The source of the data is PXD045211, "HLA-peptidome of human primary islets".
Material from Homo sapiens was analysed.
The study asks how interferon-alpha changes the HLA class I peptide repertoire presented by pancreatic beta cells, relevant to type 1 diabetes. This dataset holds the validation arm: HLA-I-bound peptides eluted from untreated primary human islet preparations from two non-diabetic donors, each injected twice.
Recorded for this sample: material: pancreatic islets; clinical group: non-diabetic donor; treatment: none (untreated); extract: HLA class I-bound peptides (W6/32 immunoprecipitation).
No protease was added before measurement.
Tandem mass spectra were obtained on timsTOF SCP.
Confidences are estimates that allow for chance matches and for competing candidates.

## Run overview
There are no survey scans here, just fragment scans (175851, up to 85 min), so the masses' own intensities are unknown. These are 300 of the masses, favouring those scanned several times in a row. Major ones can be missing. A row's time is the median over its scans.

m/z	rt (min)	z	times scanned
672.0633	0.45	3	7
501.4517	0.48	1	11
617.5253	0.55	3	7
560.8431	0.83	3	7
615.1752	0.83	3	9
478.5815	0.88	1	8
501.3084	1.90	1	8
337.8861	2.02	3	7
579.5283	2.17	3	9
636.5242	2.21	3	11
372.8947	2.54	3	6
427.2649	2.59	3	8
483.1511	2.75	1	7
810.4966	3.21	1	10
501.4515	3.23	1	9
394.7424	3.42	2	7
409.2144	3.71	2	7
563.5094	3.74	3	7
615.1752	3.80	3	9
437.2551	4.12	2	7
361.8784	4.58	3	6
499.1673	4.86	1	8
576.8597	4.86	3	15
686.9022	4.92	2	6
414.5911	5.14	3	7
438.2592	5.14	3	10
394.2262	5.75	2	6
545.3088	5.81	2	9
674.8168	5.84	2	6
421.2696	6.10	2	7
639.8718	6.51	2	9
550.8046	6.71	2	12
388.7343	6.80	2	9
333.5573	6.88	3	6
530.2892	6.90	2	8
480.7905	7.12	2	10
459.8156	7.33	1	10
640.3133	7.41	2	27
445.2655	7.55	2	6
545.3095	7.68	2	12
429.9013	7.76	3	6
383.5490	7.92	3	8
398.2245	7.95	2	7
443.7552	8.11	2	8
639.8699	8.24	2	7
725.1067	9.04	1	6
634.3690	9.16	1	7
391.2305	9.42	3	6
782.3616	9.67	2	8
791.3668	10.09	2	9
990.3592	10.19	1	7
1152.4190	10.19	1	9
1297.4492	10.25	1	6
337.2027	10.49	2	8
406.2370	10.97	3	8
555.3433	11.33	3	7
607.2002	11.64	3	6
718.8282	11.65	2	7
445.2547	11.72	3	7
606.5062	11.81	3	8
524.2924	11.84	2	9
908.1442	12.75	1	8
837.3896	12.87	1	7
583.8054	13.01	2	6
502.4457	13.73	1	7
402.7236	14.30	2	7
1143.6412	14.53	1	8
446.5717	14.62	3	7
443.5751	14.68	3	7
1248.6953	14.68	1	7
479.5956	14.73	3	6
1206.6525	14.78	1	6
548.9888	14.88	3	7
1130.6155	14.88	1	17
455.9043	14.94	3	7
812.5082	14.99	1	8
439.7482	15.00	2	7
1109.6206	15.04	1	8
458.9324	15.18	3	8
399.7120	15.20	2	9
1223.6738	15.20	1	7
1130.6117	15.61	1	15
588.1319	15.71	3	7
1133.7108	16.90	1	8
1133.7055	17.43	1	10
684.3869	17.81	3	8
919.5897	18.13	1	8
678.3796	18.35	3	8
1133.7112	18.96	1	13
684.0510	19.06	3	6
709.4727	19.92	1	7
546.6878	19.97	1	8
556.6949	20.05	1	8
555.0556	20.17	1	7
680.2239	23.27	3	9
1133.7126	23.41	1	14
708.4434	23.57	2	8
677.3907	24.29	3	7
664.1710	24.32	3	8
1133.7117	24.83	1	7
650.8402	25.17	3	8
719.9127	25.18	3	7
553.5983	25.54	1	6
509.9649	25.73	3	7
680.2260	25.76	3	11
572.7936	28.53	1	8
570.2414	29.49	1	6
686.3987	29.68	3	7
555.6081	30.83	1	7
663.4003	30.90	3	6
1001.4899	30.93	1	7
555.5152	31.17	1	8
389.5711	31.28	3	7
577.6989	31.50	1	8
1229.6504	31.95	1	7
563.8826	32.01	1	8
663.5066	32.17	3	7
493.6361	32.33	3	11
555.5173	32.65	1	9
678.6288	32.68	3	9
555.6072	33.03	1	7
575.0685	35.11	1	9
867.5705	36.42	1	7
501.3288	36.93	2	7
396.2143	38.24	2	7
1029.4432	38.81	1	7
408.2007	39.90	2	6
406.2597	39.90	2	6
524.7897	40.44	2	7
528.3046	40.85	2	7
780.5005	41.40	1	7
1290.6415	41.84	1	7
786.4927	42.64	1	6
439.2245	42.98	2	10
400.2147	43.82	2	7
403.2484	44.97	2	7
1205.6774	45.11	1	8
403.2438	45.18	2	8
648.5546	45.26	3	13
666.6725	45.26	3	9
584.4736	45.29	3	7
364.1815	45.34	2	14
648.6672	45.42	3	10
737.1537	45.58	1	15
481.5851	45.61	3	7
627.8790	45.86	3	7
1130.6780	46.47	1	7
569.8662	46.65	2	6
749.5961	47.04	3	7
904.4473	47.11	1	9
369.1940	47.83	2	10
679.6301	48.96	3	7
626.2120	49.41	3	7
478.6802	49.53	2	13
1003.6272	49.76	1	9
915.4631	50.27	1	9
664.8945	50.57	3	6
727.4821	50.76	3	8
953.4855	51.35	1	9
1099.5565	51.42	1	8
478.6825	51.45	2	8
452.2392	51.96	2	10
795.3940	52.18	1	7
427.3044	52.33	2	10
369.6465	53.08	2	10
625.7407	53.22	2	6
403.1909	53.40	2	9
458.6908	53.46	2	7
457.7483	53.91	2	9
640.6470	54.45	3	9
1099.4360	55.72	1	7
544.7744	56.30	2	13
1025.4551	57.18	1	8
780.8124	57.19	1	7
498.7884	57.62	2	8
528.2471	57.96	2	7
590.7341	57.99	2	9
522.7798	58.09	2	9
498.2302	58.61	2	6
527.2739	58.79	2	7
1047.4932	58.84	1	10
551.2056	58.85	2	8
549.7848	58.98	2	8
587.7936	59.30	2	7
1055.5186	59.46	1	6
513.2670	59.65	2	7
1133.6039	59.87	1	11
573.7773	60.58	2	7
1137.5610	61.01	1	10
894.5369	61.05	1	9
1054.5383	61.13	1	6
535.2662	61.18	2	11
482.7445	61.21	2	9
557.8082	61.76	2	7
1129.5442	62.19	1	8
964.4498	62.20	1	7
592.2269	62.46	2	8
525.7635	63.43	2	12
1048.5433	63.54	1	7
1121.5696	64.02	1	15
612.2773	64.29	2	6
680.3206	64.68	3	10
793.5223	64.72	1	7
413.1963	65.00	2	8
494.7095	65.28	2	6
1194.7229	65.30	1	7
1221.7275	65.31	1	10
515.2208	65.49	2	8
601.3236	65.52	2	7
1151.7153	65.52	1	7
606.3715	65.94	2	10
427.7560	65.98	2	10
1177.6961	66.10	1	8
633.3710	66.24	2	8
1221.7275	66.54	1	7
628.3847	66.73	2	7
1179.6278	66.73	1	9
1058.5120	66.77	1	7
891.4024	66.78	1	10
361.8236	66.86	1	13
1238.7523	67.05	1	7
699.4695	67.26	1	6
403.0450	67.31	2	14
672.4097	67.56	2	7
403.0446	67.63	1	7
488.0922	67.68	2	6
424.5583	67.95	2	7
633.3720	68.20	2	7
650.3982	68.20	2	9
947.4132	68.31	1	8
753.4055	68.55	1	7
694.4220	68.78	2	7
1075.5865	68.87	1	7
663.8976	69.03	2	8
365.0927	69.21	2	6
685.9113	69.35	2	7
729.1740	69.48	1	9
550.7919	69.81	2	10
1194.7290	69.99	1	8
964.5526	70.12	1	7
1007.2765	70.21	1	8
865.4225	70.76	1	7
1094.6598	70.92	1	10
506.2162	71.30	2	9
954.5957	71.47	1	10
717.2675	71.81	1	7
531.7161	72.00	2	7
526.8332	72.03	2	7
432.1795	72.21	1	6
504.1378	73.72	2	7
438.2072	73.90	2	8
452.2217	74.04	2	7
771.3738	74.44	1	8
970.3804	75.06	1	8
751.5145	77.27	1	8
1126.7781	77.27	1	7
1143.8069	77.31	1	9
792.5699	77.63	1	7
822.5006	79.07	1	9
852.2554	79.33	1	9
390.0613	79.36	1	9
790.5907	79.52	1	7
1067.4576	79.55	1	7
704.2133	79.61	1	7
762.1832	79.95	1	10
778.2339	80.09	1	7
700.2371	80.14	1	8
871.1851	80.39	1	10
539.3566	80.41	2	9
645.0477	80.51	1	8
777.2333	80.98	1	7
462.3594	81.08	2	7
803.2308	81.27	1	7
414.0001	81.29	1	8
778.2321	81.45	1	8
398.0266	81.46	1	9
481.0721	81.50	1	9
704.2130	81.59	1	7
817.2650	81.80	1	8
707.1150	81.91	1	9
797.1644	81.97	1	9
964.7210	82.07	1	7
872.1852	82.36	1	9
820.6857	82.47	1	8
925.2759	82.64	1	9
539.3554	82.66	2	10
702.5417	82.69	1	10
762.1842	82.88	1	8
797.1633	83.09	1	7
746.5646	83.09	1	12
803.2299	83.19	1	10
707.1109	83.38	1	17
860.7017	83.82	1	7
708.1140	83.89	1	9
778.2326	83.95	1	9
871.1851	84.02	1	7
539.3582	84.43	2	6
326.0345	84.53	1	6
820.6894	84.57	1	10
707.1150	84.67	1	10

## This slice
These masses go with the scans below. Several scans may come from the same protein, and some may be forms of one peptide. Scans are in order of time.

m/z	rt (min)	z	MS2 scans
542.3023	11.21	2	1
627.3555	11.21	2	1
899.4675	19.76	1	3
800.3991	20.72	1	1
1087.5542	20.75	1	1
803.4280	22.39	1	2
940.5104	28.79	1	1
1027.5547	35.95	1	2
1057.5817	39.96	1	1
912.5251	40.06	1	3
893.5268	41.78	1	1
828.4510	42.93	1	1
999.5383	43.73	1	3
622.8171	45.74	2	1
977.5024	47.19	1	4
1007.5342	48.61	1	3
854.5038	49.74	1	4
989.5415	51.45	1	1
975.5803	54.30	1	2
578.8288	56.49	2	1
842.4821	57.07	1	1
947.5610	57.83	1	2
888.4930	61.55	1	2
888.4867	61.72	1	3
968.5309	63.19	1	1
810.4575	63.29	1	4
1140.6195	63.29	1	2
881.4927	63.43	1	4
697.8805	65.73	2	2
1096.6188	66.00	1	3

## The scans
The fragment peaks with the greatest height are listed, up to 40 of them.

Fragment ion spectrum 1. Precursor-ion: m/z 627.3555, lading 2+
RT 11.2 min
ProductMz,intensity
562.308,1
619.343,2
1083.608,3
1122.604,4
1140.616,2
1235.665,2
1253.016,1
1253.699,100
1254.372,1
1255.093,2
Peak assignments:
1083.61 y9
1122.60 b10
1253.70 prec
Best candidate: AVSEHRLSNKL - 60%; or IGPYQPNVPVGI - 10%
The evidence is split between these peptides.

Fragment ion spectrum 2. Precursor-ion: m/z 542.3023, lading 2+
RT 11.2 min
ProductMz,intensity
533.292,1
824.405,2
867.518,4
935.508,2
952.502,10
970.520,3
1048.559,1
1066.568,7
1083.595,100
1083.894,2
Peak assignments:
533.29 prec-H2O(2+)
824.41 b7
867.52 y7
952.50 b8
1083.60 prec
Best candidate: SEHRLSNKL - 90%

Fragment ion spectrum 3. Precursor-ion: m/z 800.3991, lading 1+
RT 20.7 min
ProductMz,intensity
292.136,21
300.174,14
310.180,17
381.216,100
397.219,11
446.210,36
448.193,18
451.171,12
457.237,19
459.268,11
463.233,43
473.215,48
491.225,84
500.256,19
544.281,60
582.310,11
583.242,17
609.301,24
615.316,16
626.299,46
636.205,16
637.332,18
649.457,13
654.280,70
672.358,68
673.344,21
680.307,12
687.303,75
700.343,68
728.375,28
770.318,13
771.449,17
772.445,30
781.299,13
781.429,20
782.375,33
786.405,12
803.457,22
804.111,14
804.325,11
Peak assignments:
292.14 internal-GAY
310.18 y2
381.22 y3
463.23 a6
473.22 b6-H2O
491.23 b6
544.28 y4
615.32 y5
626.30 a7
654.28 b7
672.36 y6
782.38 prec-H2O
Best candidate: GAGAYAYK - 99%

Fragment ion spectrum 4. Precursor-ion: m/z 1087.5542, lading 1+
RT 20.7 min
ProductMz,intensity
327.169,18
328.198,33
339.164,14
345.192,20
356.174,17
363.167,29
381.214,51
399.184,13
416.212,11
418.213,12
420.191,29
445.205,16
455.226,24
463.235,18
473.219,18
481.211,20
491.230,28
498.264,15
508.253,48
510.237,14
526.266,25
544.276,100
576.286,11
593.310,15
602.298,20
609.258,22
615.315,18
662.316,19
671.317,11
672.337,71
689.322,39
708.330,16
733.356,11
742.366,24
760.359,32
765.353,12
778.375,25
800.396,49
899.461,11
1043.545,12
Against scan 3, this peptide measures about 287.16 Da heavier. The peaks in common include that scan's y3 and y5. Shifted by that mass: scan 3's b6 to 778.38 (b9 here).
Peak assignments:
363.17 internal-AGAY
381.21 y3
416.21 b5
455.23 b6-H2O
526.27 b7-H2O
544.28 b7
615.32 y5
672.34 y6
689.32 b8-H2O
760.36 b9-H2O
778.38 b9
800.40 y8
899.46 y9
Best candidate: STVGAGAYAYK - 99%

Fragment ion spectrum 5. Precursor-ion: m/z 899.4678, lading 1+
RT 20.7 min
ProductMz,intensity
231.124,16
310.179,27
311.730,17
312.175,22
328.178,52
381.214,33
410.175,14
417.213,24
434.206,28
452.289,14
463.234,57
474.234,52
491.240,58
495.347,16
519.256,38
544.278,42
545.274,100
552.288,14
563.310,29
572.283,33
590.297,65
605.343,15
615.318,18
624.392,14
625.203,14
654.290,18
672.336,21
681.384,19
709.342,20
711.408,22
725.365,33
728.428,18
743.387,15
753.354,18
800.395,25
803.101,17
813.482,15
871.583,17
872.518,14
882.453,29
Against scan 3, this peptide measures about 99.07 Da heavier. Recurring here: scan 3's y2, y3, y4 and y5. Moved by the same mass: scan 3's b6 to 590.30 (b7 here), b7 to 753.35 (b8 here).
Peak assignments:
310.18 y2
381.21 y3
519.26 b6
544.28 y4
572.28 b7-H2O
590.30 b7
615.32 y5
672.34 y6
725.37 a8
743.39 y7
753.35 b8
800.40 y8
882.45 prec-NH3
Best candidate: VGAGAYAYK - 99%

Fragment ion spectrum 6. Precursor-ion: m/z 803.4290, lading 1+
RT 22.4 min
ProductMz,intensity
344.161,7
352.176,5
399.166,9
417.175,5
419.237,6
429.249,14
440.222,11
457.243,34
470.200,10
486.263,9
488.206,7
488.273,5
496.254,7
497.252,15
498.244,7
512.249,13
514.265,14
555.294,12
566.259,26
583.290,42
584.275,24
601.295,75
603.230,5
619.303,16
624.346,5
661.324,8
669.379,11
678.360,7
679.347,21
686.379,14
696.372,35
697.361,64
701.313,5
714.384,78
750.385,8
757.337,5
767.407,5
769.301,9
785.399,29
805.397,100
Peak assignments:
344.16 internal-ASNA
429.25 a5
440.22 b5-NH3
457.24 b5
486.26 a6
496.25 b6-H2O
514.27 b6
583.29 b7-H2O
584.28 b7-NH3
601.30 b7
619.30 y7
686.38 a8
696.37 b8-H2O
697.36 b8-NH3
714.38 b8
Best candidate: IASNAGSIA - 95%

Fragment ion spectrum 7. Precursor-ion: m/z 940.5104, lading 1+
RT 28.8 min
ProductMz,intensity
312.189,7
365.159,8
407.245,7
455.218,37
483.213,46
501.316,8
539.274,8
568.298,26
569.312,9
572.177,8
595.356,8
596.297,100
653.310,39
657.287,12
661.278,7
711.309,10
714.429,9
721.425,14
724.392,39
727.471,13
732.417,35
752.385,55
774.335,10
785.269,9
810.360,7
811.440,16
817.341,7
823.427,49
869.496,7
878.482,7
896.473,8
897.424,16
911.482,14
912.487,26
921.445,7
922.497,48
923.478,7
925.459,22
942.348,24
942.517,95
Peak assignments:
407.25 internal-HIGV
455.22 a4
483.21 b4
568.30 a5
595.36 y6
596.30 b5
653.31 b6
724.39 a7
732.42 y7
752.39 b7
823.43 b8
922.50 prec-H2O
923.48 prec-NH3
Best candidate: (pyro)-QPHHIGVAV - 99%

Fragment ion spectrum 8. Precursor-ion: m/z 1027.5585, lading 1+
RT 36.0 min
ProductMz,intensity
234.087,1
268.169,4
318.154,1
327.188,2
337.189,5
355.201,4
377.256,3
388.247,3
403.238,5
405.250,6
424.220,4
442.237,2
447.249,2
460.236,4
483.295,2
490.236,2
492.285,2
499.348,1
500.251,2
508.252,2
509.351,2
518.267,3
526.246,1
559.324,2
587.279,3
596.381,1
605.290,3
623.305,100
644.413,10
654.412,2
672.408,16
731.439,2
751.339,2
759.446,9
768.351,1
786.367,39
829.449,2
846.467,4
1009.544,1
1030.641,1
Peak assignments:
268.17 internal-PGL
355.20 internal-PGLS
377.26 a3
405.25 b3
442.24 internal-PGLSS
526.25 y5
559.32 b5
605.29 y6-H2O
623.31 y6
644.41 a6
672.41 b6
731.44 a7
759.45 b7
768.35 y7-H2O
786.37 y7
829.45 b8-NH3
846.47 b8
1009.54 prec-H2O
Best candidate: KLYPGLSSY - 99%

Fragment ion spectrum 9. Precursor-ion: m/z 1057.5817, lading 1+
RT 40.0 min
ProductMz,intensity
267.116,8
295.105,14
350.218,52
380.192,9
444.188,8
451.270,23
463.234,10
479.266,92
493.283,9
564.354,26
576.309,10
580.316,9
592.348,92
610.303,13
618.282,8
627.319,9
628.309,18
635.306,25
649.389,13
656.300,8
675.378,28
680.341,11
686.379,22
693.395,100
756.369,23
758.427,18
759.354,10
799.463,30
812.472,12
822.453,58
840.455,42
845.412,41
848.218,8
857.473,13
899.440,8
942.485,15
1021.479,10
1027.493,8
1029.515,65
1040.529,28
Peak assignments:
350.22 b3
380.19 internal-LHE
451.27 a4
479.27 b4
493.28 internal-LHEL
564.35 a5
592.35 b5
675.38 b6-H2O
693.40 b6
812.47 a7
822.45 b7-H2O
840.46 b7
845.41 y7
1040.53 prec-NH3
Best candidate: VLHELTFQA - 99%

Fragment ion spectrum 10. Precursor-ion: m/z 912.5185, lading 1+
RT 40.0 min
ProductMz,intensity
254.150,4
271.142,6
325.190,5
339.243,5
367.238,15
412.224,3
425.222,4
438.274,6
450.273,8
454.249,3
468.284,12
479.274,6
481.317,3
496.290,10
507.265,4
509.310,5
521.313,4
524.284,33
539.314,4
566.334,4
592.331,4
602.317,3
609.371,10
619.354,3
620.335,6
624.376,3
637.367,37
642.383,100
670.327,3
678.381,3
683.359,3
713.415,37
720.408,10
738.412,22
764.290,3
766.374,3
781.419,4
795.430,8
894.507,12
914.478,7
Peak assignments:
254.15 internal-PGV
271.14 b3
325.19 internal-APGV
367.24 internal-PGVI
425.22 b5
468.28 internal-PGVIT
496.29 a6
507.27 b6-NH3
524.28 b6
609.37 a7
619.35 b7-H2O
620.34 b7-NH3
624.38 y7-H2O
637.37 b7
642.38 y7
713.42 y8
720.41 b8-H2O
738.41 b8
795.43 b9
894.51 prec-H2O
Best candidate: AQAPGVITGV - 99%

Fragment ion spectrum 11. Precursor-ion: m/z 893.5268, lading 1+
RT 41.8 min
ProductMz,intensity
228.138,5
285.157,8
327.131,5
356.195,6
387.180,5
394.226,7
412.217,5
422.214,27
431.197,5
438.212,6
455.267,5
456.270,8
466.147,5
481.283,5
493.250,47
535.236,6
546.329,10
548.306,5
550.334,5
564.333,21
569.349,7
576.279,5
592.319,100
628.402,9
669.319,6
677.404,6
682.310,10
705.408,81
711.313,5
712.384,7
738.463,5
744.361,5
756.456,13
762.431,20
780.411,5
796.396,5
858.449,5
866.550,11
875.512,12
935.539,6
Peak assignments:
228.14 internal-GVA
285.16 internal-QGV
356.20 internal-QGVA
422.21 b4
493.25 b5
564.33 a6
592.32 b6
628.40 y7
677.40 a7
705.41 b7
756.46 y8
762.43 b8
875.51 prec-H2O
Best candidate: HQGVAVLGI - 99%

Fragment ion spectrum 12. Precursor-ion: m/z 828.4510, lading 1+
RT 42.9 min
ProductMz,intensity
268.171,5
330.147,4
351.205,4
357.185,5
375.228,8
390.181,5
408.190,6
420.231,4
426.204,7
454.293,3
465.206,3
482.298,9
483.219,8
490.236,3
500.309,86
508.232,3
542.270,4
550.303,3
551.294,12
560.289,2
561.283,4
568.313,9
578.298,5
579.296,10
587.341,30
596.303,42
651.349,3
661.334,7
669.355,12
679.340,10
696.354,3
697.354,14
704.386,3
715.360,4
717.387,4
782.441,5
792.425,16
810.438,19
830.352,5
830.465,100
Peak assignments:
268.17 internal-PGL
408.19 b5-H2O
426.20 b5
465.21 b6-H2O
482.30 y5-H2O
483.22 b6
500.31 y5
568.31 a7
578.30 b7-H2O
587.34 y6
596.30 b7
669.36 a8
679.34 b8-H2O
697.35 b8
810.44 prec-H2O
Best candidate: GPSSPGLTL - 99%

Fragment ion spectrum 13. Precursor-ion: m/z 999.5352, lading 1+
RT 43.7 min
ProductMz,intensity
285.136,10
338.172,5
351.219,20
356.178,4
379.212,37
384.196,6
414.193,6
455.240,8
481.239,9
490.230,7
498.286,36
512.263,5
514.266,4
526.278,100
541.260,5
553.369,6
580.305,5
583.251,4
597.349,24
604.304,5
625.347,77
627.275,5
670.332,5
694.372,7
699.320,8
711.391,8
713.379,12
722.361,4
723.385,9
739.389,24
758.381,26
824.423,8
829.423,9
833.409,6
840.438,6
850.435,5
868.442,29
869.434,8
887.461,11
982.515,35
Peak assignments:
285.14 internal-HF
351.22 a4
356.18 internal-AHF
379.21 b4
455.24 internal-AHFV
490.23 internal-FVNE
498.29 a5
526.28 b5
597.35 a6
604.30 y5-NH3
625.35 b6
711.39 a7
722.36 b7-NH3
739.39 b7
758.38 y6
829.42 y7
840.44 a8
868.44 b8
869.43 b8 isotope
Best candidate: GLAHFVNEI - 99%

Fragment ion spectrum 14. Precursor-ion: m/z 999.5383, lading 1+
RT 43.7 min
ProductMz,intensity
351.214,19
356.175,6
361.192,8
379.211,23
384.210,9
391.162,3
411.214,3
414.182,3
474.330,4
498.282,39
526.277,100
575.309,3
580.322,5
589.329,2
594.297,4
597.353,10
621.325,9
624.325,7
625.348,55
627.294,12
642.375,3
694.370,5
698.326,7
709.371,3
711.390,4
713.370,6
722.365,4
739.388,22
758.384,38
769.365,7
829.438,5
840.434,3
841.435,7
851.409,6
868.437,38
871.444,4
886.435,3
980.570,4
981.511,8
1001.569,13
The same precursor as scan 13 and at about the same time. The peaks in common include that scan's b4, b5, b6, b7, b8, y6 and y7.
Peak assignments:
351.21 a4
356.18 internal-AHF
361.19 b4-H2O
379.21 b4
384.21 internal-HFV
498.28 a5
526.28 b5
597.35 a6
621.33 y5
625.35 b6
711.39 a7
722.37 b7-NH3
739.39 b7
758.38 y6
829.44 y7
840.43 a8
851.41 b8-NH3
868.44 b8
981.51 prec-H2O
Best candidate: GLAHFVNEI - 99%

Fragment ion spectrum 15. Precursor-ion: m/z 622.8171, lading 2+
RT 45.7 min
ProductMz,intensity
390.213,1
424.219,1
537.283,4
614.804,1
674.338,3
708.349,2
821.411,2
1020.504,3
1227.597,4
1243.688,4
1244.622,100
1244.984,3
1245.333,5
Peak assignments:
390.21 y3
424.22 b4
537.28 y4
674.34 y5
708.35 b6
821.41 y6
1020.50 y8
1244.62 prec
Best candidate: (pyro)-QLAQFHFTNR - 90%

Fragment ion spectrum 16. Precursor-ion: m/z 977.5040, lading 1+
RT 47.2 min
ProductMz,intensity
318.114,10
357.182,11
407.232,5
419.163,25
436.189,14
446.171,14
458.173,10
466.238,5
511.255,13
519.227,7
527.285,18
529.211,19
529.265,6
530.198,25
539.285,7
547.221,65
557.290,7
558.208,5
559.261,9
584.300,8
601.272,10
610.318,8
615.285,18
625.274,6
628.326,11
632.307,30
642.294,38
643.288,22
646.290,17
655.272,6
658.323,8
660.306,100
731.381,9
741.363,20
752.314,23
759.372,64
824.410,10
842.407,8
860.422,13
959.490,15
Peak assignments:
318.11 internal-MAD
357.18 internal-DQI
419.16 b4
446.17 internal-MADQ
519.23 a5
529.21 b5-H2O
530.20 b5-NH3
547.22 b5
632.31 a6
642.29 b6-H2O
643.29 b6-H2O isotope
660.31 b6
731.38 a7
741.36 b7-H2O
759.37 b7
842.41 b8-H2O
860.42 b8
959.49 prec-H2O
Best candidate: TMADQIVTV - 99%

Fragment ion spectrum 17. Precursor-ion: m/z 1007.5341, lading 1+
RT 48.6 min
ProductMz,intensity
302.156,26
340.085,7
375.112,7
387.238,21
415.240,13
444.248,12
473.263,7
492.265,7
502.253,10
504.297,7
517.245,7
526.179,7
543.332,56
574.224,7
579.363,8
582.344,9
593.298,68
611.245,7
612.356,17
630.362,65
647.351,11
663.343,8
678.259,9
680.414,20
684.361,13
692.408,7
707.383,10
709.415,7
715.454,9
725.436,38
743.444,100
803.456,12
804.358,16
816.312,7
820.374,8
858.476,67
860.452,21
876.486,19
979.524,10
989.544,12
Peak assignments:
302.16 b3
387.24 a4
415.24 b4
444.25 internal-KSID
543.33 b5
593.30 y5
612.36 b6-H2O
630.36 b6
715.45 a7
725.44 b7-H2O
743.44 b7
803.46 y7
858.48 b8
860.45 y8
989.54 prec-H2O
Best candidate: FGPIKSIDM - 99%

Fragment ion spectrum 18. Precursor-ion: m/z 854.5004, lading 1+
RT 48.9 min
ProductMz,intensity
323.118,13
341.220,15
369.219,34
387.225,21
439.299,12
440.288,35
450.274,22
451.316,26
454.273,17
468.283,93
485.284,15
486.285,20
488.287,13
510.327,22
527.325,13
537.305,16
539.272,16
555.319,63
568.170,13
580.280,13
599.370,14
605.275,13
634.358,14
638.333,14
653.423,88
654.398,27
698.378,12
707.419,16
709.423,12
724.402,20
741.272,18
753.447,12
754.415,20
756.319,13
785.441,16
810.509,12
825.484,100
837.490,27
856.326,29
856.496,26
Peak assignments:
341.22 a4
369.22 b4
387.23 y4
440.29 a5
450.27 b5-H2O
454.27 internal-PGLVS
468.28 b5
486.29 y5
527.33 a6
537.31 b6-H2O
555.32 b6
599.37 y6
634.36 b7-H2O
753.45 y8
837.49 prec-NH3
Best candidate: TPGLVSPAL - 99%

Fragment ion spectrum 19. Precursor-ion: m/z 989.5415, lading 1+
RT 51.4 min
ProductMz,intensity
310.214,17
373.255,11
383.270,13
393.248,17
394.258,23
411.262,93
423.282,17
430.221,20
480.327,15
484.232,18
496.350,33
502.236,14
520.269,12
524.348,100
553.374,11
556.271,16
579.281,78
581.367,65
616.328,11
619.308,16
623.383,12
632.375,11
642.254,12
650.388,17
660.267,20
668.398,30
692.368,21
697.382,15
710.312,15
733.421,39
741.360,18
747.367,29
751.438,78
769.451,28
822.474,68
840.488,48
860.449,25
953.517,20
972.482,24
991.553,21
Peak assignments:
310.21 internal-PVL
383.27 a4
411.26 b4
480.33 internal-PVLLG
496.35 a5
524.35 b5
553.37 a6
579.28 y6
581.37 b6
650.39 b7-H2O
668.40 b7
692.37 y7
751.44 b8-H2O
769.45 b8
822.47 b9-H2O
840.49 b9
Best candidate: TPVLLGSTAM - 99%

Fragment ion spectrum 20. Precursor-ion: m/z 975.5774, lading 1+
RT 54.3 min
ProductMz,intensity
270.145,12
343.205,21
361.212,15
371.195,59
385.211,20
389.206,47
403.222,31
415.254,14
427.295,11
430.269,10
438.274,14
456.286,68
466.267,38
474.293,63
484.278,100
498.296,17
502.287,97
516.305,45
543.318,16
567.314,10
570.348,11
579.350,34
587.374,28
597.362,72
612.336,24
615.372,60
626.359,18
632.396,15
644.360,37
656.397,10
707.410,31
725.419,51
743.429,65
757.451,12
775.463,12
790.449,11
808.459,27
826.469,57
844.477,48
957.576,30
Peak assignments:
361.21 y3
371.20 b4-H2O
389.21 b4
403.22 internal-TSTI
415.25 internal-STIL
456.29 y4-H2O
474.29 y4
484.28 b5-H2O
502.29 b5
570.35 y5-NH3
587.37 y5
597.36 b6-H2O
615.37 b6
725.42 b7-H2O
743.43 b7
757.45 y7-H2O
775.46 y7
826.47 b8-H2O
844.48 b8
957.58 prec-H2O
Best candidate: VTSTILQTI - 99%

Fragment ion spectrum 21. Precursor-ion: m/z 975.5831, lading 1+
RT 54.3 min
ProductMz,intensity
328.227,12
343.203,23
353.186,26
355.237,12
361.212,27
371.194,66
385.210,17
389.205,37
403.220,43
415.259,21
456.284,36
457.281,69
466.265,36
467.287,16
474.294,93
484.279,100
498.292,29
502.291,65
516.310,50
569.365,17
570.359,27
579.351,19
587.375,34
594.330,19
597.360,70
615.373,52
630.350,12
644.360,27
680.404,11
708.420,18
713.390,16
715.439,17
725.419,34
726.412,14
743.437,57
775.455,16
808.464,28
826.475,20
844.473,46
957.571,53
Same precursor as scan 20 and at about the same time. Shared peaks include that scan's b5, b6, b7, b8, y3, y4, y5 and y7.
Peak assignments:
328.23 internal-TIL
343.20 y3-H2O
355.24 internal-ILQ
361.21 y3
371.19 b4-H2O
389.21 b4
403.22 internal-TSTI
415.26 internal-STIL
456.28 y4-H2O
457.28 y4-NH3
474.29 y4
484.28 b5-H2O
502.29 b5
569.37 y5-H2O
570.36 y5-NH3
587.38 y5
597.36 b6-H2O
615.37 b6
715.44 a7
725.42 b7-H2O
726.41 b7-NH3
743.44 b7
775.46 y7
826.48 b8-H2O
844.47 b8
957.57 prec-H2O
Best candidate: VTSTILQTI - 99%

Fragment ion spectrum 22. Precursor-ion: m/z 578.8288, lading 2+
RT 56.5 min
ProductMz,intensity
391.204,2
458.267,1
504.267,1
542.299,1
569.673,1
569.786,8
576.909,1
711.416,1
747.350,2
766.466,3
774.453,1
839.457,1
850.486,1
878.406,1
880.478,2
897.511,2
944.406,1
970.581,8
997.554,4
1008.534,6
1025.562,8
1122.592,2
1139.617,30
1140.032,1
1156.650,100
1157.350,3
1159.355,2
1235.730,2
Peak assignments:
391.20 y3
766.47 b6
880.48 b7-NH3
897.51 b7
970.58 y8
1008.53 b8-NH3
1025.56 b8
1156.65 prec
Best candidate: WPQKLIMQL - 99%

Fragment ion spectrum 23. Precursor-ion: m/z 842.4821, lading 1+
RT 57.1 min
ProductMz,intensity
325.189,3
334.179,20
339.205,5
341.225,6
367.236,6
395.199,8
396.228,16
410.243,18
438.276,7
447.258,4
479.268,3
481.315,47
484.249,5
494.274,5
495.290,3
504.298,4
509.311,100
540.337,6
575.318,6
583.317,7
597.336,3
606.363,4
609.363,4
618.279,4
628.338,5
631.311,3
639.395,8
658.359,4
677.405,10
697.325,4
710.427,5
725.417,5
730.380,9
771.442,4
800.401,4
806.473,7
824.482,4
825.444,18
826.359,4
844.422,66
Peak assignments:
325.19 internal-PVAG
334.18 y3
339.21 b4
341.23 internal-VAGL
396.23 b5
438.28 internal-PVAGL
447.26 y4
481.32 a6
509.31 b6
575.32 y6
606.36 b7
677.41 b8
771.44 y8
824.48 prec-H2O
825.44 prec-NH3
Best candidate: APVAGLPAF - 99%

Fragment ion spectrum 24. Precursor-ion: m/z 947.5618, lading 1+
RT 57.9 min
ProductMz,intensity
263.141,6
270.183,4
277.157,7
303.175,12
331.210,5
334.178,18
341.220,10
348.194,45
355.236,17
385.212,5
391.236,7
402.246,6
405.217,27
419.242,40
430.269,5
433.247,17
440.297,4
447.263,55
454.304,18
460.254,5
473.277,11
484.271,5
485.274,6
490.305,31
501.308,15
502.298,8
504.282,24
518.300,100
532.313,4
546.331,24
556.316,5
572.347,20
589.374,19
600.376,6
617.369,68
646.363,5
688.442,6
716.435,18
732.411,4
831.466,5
Peak assignments:
263.14 internal-YV
270.18 internal-VAV
277.16 internal-LY
334.18 internal-YVA
348.19 b3
430.27 y4
433.25 internal-YVAV
447.26 b4
490.31 a5
501.31 y5
518.30 b5
589.37 a6
600.38 y6
617.37 b6
688.44 a7
716.44 b7
Best candidate: ALYVAVVNV - 99%

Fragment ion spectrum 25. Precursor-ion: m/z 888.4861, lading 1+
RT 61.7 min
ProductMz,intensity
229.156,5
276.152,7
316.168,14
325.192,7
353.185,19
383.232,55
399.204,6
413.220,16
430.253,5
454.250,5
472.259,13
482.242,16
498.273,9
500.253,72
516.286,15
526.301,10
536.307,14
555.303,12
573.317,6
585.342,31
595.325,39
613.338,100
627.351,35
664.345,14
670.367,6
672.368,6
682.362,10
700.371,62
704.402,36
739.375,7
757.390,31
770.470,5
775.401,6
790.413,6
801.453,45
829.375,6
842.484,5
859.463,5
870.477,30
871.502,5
Peak assignments:
276.15 y3
316.17 internal-PAF
325.19 a4
353.19 b4
413.22 internal-PPAF
472.26 a5
482.24 b5-H2O
500.25 b5
516.29 internal-PAFLS
526.30 internal-PPAFL
536.31 y5
585.34 a6
595.33 b6-H2O
613.34 b6
672.37 a7
682.36 b7-H2O
700.37 b7
704.40 y7
739.38 b8-H2O
757.39 b8
801.45 y8
870.48 prec-H2O
Best candidate: SPPAFLSGL - 95%

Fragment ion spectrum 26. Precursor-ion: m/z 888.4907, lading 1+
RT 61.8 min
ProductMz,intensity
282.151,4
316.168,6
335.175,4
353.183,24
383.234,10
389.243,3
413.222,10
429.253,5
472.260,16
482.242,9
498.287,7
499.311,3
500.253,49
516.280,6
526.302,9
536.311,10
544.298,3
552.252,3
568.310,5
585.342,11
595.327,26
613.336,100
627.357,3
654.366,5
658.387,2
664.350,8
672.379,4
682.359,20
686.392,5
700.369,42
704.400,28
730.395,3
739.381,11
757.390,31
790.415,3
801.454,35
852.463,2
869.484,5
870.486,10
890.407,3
Same precursor as scan 25 and at about the same time. Recurring here: scan 25's b4, b5, b6, b7, b8, y5, y7 and y8.
Peak assignments:
316.17 internal-PAF
335.18 b4-H2O
353.18 b4
389.24 y4
413.22 internal-PPAF
429.25 internal-PAFL
472.26 a5
482.24 b5-H2O
500.25 b5
516.28 internal-PAFLS
526.30 internal-PPAFL
536.31 y5
585.34 a6
595.33 b6-H2O
613.34 b6
672.38 a7
682.36 b7-H2O
686.39 y7-H2O
700.37 b7
704.40 y7
739.38 b8-H2O
757.39 b8
801.45 y8
Best candidate: SPPAFLSGL - 99%

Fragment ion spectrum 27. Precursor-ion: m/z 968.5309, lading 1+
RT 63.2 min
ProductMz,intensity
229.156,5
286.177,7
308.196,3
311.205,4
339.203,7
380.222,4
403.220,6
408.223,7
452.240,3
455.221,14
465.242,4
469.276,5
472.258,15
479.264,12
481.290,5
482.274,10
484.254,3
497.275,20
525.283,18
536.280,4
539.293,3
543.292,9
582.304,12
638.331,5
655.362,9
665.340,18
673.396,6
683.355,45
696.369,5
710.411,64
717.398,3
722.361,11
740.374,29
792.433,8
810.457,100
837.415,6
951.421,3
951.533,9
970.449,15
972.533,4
Peak assignments:
229.16 y2
286.18 y3
339.20 internal-APGL
408.22 b5-H2O
469.28 a6
472.26 y4
479.26 b6-H2O
497.28 b6
525.28 internal-PGLAW
543.29 y5
582.30 internal-PGLAWG
655.36 a7
665.34 b7-H2O
683.36 b7
722.36 b8-H2O
740.37 b8
810.46 y8
Best candidate: SAPGLAWGPL - 99%

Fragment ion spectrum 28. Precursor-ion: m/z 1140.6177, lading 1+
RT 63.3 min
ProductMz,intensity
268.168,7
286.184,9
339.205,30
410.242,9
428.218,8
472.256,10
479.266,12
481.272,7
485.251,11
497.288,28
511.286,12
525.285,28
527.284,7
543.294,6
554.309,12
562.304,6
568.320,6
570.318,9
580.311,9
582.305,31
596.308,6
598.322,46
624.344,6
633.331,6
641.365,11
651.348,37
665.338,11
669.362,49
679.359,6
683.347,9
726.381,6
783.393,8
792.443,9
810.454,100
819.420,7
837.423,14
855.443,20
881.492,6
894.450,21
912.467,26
Compared with scan 27, the neutral mass is about 172.09 Da heavier. Shared peaks include scan 27's y3, y4, y5 and y8. Shifted by that mass: scan 27's b6 to 669.36 (b8 here), b7 to 855.44 (b9 here), b8 to 912.47 (b10 here).
Peak assignments:
268.17 y3-H2O
286.18 y3
339.21 internal-APGL
428.22 b5
472.26 y4
485.25 b6
525.29 internal-PGLAW
543.29 y5
580.31 b7-H2O
582.31 internal-PGLAWG
598.32 b7
641.37 a8
651.35 b8-H2O
669.36 b8
810.45 y8
837.42 b9-H2O
855.44 b9
881.49 y9
894.45 b10-H2O
912.47 b10
Best candidate: ATSAPGLAWGPL - 99%

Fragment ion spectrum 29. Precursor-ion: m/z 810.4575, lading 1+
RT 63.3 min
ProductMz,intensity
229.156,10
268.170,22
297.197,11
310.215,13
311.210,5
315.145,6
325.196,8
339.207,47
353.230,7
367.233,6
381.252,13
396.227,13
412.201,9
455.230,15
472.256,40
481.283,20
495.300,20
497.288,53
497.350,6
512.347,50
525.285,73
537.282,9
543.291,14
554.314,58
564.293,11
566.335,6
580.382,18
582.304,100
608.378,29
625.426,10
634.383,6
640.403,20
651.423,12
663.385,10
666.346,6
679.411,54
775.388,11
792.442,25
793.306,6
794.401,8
Against scan 27, the neutral mass is about 158.07 Da lighter. Shared peaks include that scan's y2, y4 and y5. Moved by the same mass: scan 27's b6 to 339.21 (b4 here), b7 to 525.29 (b5 here), b8 to 582.30 (b6 here).
Peak assignments:
229.16 y2
268.17 b3
311.21 a4
315.15 internal-AWG
339.21 b4
412.20 internal-AWGP
472.26 y4
497.29 a5
525.29 b5
543.29 y5
554.31 a6
564.29 b6-H2O
582.30 b6
792.44 prec-H2O
Best candidate: PGLAWGPL - 90%

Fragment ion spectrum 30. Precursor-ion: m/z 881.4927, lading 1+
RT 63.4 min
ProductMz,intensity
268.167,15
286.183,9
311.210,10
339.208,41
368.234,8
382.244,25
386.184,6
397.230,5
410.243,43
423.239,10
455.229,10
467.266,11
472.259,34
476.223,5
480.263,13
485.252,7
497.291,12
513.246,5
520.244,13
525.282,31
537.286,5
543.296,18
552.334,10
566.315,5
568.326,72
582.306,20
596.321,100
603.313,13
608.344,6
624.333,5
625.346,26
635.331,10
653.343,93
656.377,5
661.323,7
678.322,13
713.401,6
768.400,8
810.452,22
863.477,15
Against scan 29, this peptide measures about 71.04 Da heavier. Recurring here: scan 29's y4 and y5. Moved by the same mass: scan 29's b3 to 339.21 (b4 here), b4 to 410.24 (b5 here), b5 to 596.32 (b6 here), b6 to 653.34 (b7 here).
Peak assignments:
268.17 y3-H2O
286.18 y3
311.21 a4
339.21 b4
382.24 a5
410.24 b5
472.26 y4
525.28 internal-PGLAW
543.30 y5
568.33 a6
582.31 internal-PGLAWG
596.32 b6
625.35 a7
635.33 b7-H2O
653.34 b7
656.38 y6
713.40 y7
810.45 y8
863.48 prec-H2O
Best candidate: APGLAWGPL - 99%

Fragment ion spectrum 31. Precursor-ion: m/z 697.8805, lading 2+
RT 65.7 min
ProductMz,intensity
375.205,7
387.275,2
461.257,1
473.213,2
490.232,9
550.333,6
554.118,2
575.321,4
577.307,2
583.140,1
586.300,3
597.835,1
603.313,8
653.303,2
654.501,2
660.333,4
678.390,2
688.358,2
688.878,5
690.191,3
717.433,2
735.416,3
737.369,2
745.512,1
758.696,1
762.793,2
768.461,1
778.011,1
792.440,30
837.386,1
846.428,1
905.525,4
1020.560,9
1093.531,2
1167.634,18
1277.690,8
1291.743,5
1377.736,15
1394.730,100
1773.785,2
Peak assignments:
375.21 b3
387.28 y3
473.21 b4-NH3
490.23 b4
550.33 y4
575.32 y10-H2O(2+)
586.30 b5-NH3
603.31 b5
660.33 b6
678.39 y5
688.88 prec-H2O(2+)
735.42 y6
792.44 y7
905.53 y8
1020.56 y9
1167.63 y10
1277.69 b11
Best candidate: NLFDLGGQYLRV - 99%

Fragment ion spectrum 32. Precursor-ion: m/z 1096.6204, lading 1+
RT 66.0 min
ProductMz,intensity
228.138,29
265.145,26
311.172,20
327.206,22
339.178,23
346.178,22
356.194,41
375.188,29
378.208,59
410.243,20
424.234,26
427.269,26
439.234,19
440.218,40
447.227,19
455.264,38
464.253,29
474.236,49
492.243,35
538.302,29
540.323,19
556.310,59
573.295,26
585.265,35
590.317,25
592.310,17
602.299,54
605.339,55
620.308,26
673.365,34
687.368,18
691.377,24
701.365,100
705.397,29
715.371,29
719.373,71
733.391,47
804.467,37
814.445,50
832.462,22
Peak assignments:
228.14 b2
356.19 b4
378.21 internal-TYL
427.27 a5
455.26 b5
538.30 b6-H2O
556.31 b6
691.38 a7
701.37 b7-H2O
719.37 b7
804.47 a8
814.45 b8-H2O
832.46 b8
Best candidate: VQAGVTYLFV - 99%

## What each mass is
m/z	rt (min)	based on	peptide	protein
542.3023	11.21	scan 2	SEHRLSNKL	PTOV1
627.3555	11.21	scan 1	AVSEHRLSNKL (uncertain)	PTOV1, if the peptide is right
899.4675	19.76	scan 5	VGAGAYAYK	AIFM1
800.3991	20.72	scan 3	GAGAYAYK	AIFM1
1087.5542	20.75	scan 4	STVGAGAYAYK	AIFM1
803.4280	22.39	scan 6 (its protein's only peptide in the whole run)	IASNAGSIA	RPL23 (rests on one peptide)
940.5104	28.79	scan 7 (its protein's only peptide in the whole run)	(pyro)-QPHHIGVAV	NFIC (rests on one peptide)
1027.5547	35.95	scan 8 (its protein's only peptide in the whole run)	KLYPGLSSY	SH3YL1 (rests on one peptide)
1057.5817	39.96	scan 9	VLHELTFQA	STXBP3 (or a close relative)
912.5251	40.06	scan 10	AQAPGVITGV	PUF60
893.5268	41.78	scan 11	HQGVAVLGI	PSMD2
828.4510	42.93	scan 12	GPSSPGLTL	PTOV1
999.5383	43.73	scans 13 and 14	GLAHFVNEI	ZMYM2
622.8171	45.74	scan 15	(pyro)-QLAQFHFTNR	PTOV1
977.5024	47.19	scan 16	TMADQIVTV	STXBP3
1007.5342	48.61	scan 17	FGPIKSIDM	PUF60
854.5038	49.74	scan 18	TPGLVSPAL	PUF60
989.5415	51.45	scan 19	TPVLLGSTAM	ZMYM2
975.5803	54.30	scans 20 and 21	VTSTILQTI	PSMD2
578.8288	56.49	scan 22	WPQKLIMQL	PTOV1 (or a close relative)
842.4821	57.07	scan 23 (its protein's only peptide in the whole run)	APVAGLPAF	TMEM187 (rests on one peptide)
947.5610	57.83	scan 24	ALYVAVVNV	TMEM147
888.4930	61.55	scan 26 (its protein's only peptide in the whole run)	SPPAFLSGL	ERCC2 (rests on one peptide)
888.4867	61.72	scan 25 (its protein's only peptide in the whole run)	SPPAFLSGL	ERCC2 (rests on one peptide)
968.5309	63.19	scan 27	SAPGLAWGPL	LTBR
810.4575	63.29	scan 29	PGLAWGPL	LTBR
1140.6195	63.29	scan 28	ATSAPGLAWGPL	LTBR
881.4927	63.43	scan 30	APGLAWGPL	LTBR
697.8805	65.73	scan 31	NLFDLGGQYLRV	PUF60
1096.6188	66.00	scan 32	VQAGVTYLFV	TMEM147

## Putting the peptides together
- Scans 2, 12, 15 and 22: 4 peptides of Prostate tumor-overexpressed gene 1 protein (PTOV1, Q86YD1). These scans cover residues 70-78, 84-92, 136-144 and 161-170 of its 416 residues. 1 of the peptides could also come from a close relative. Scan 1 may belong here too.
- Scans 3, 4 and 5: 3 peptides of Apoptosis-inducing factor 1, mitochondrial (AIFM1, O95831). These scans cover residues 76-86 of its 613 residues.
- Scans 9 and 16: 2 peptides of Syntaxin-binding protein 3 (STXBP3, O00186). These scans cover residues 176-184 and 248-256 of its 592 residues. 1 of the peptides could also come from a close relative.
- Scans 10, 17, 18 and 31: 4 peptides of Poly(U)-binding-splicing factor PUF60 (PUF60, Q9UHX1). These scans cover residues 152-160, 288-299, 350-358 and 374-383 of its 559 residues.
- Scans 11, 20 and 21: 2 peptides of 26S proteasome non-ATPase regulatory subunit 2 (PSMD2, Q13200). These scans cover residues 534-542 and 649-657 of its 908 residues.
- Scans 13, 14 and 19: 2 peptides of Zinc finger MYM-type protein 2 (ZMYM2, Q9UBW7). These scans cover residues 15-24 and 1121-1129 of its 1377 residues.
- Scans 24 and 32: 2 peptides of BOS complex subunit TMEM147 (TMEM147, Q9BVK8). These scans cover residues 36-45 and 214-222 of its 224 residues.
- Scans 27, 28, 29 and 30: 4 peptides of Tumor necrosis factor receptor superfamily member 3 (LTBR, P36941). These scans cover residues 6-17 of its 435 residues.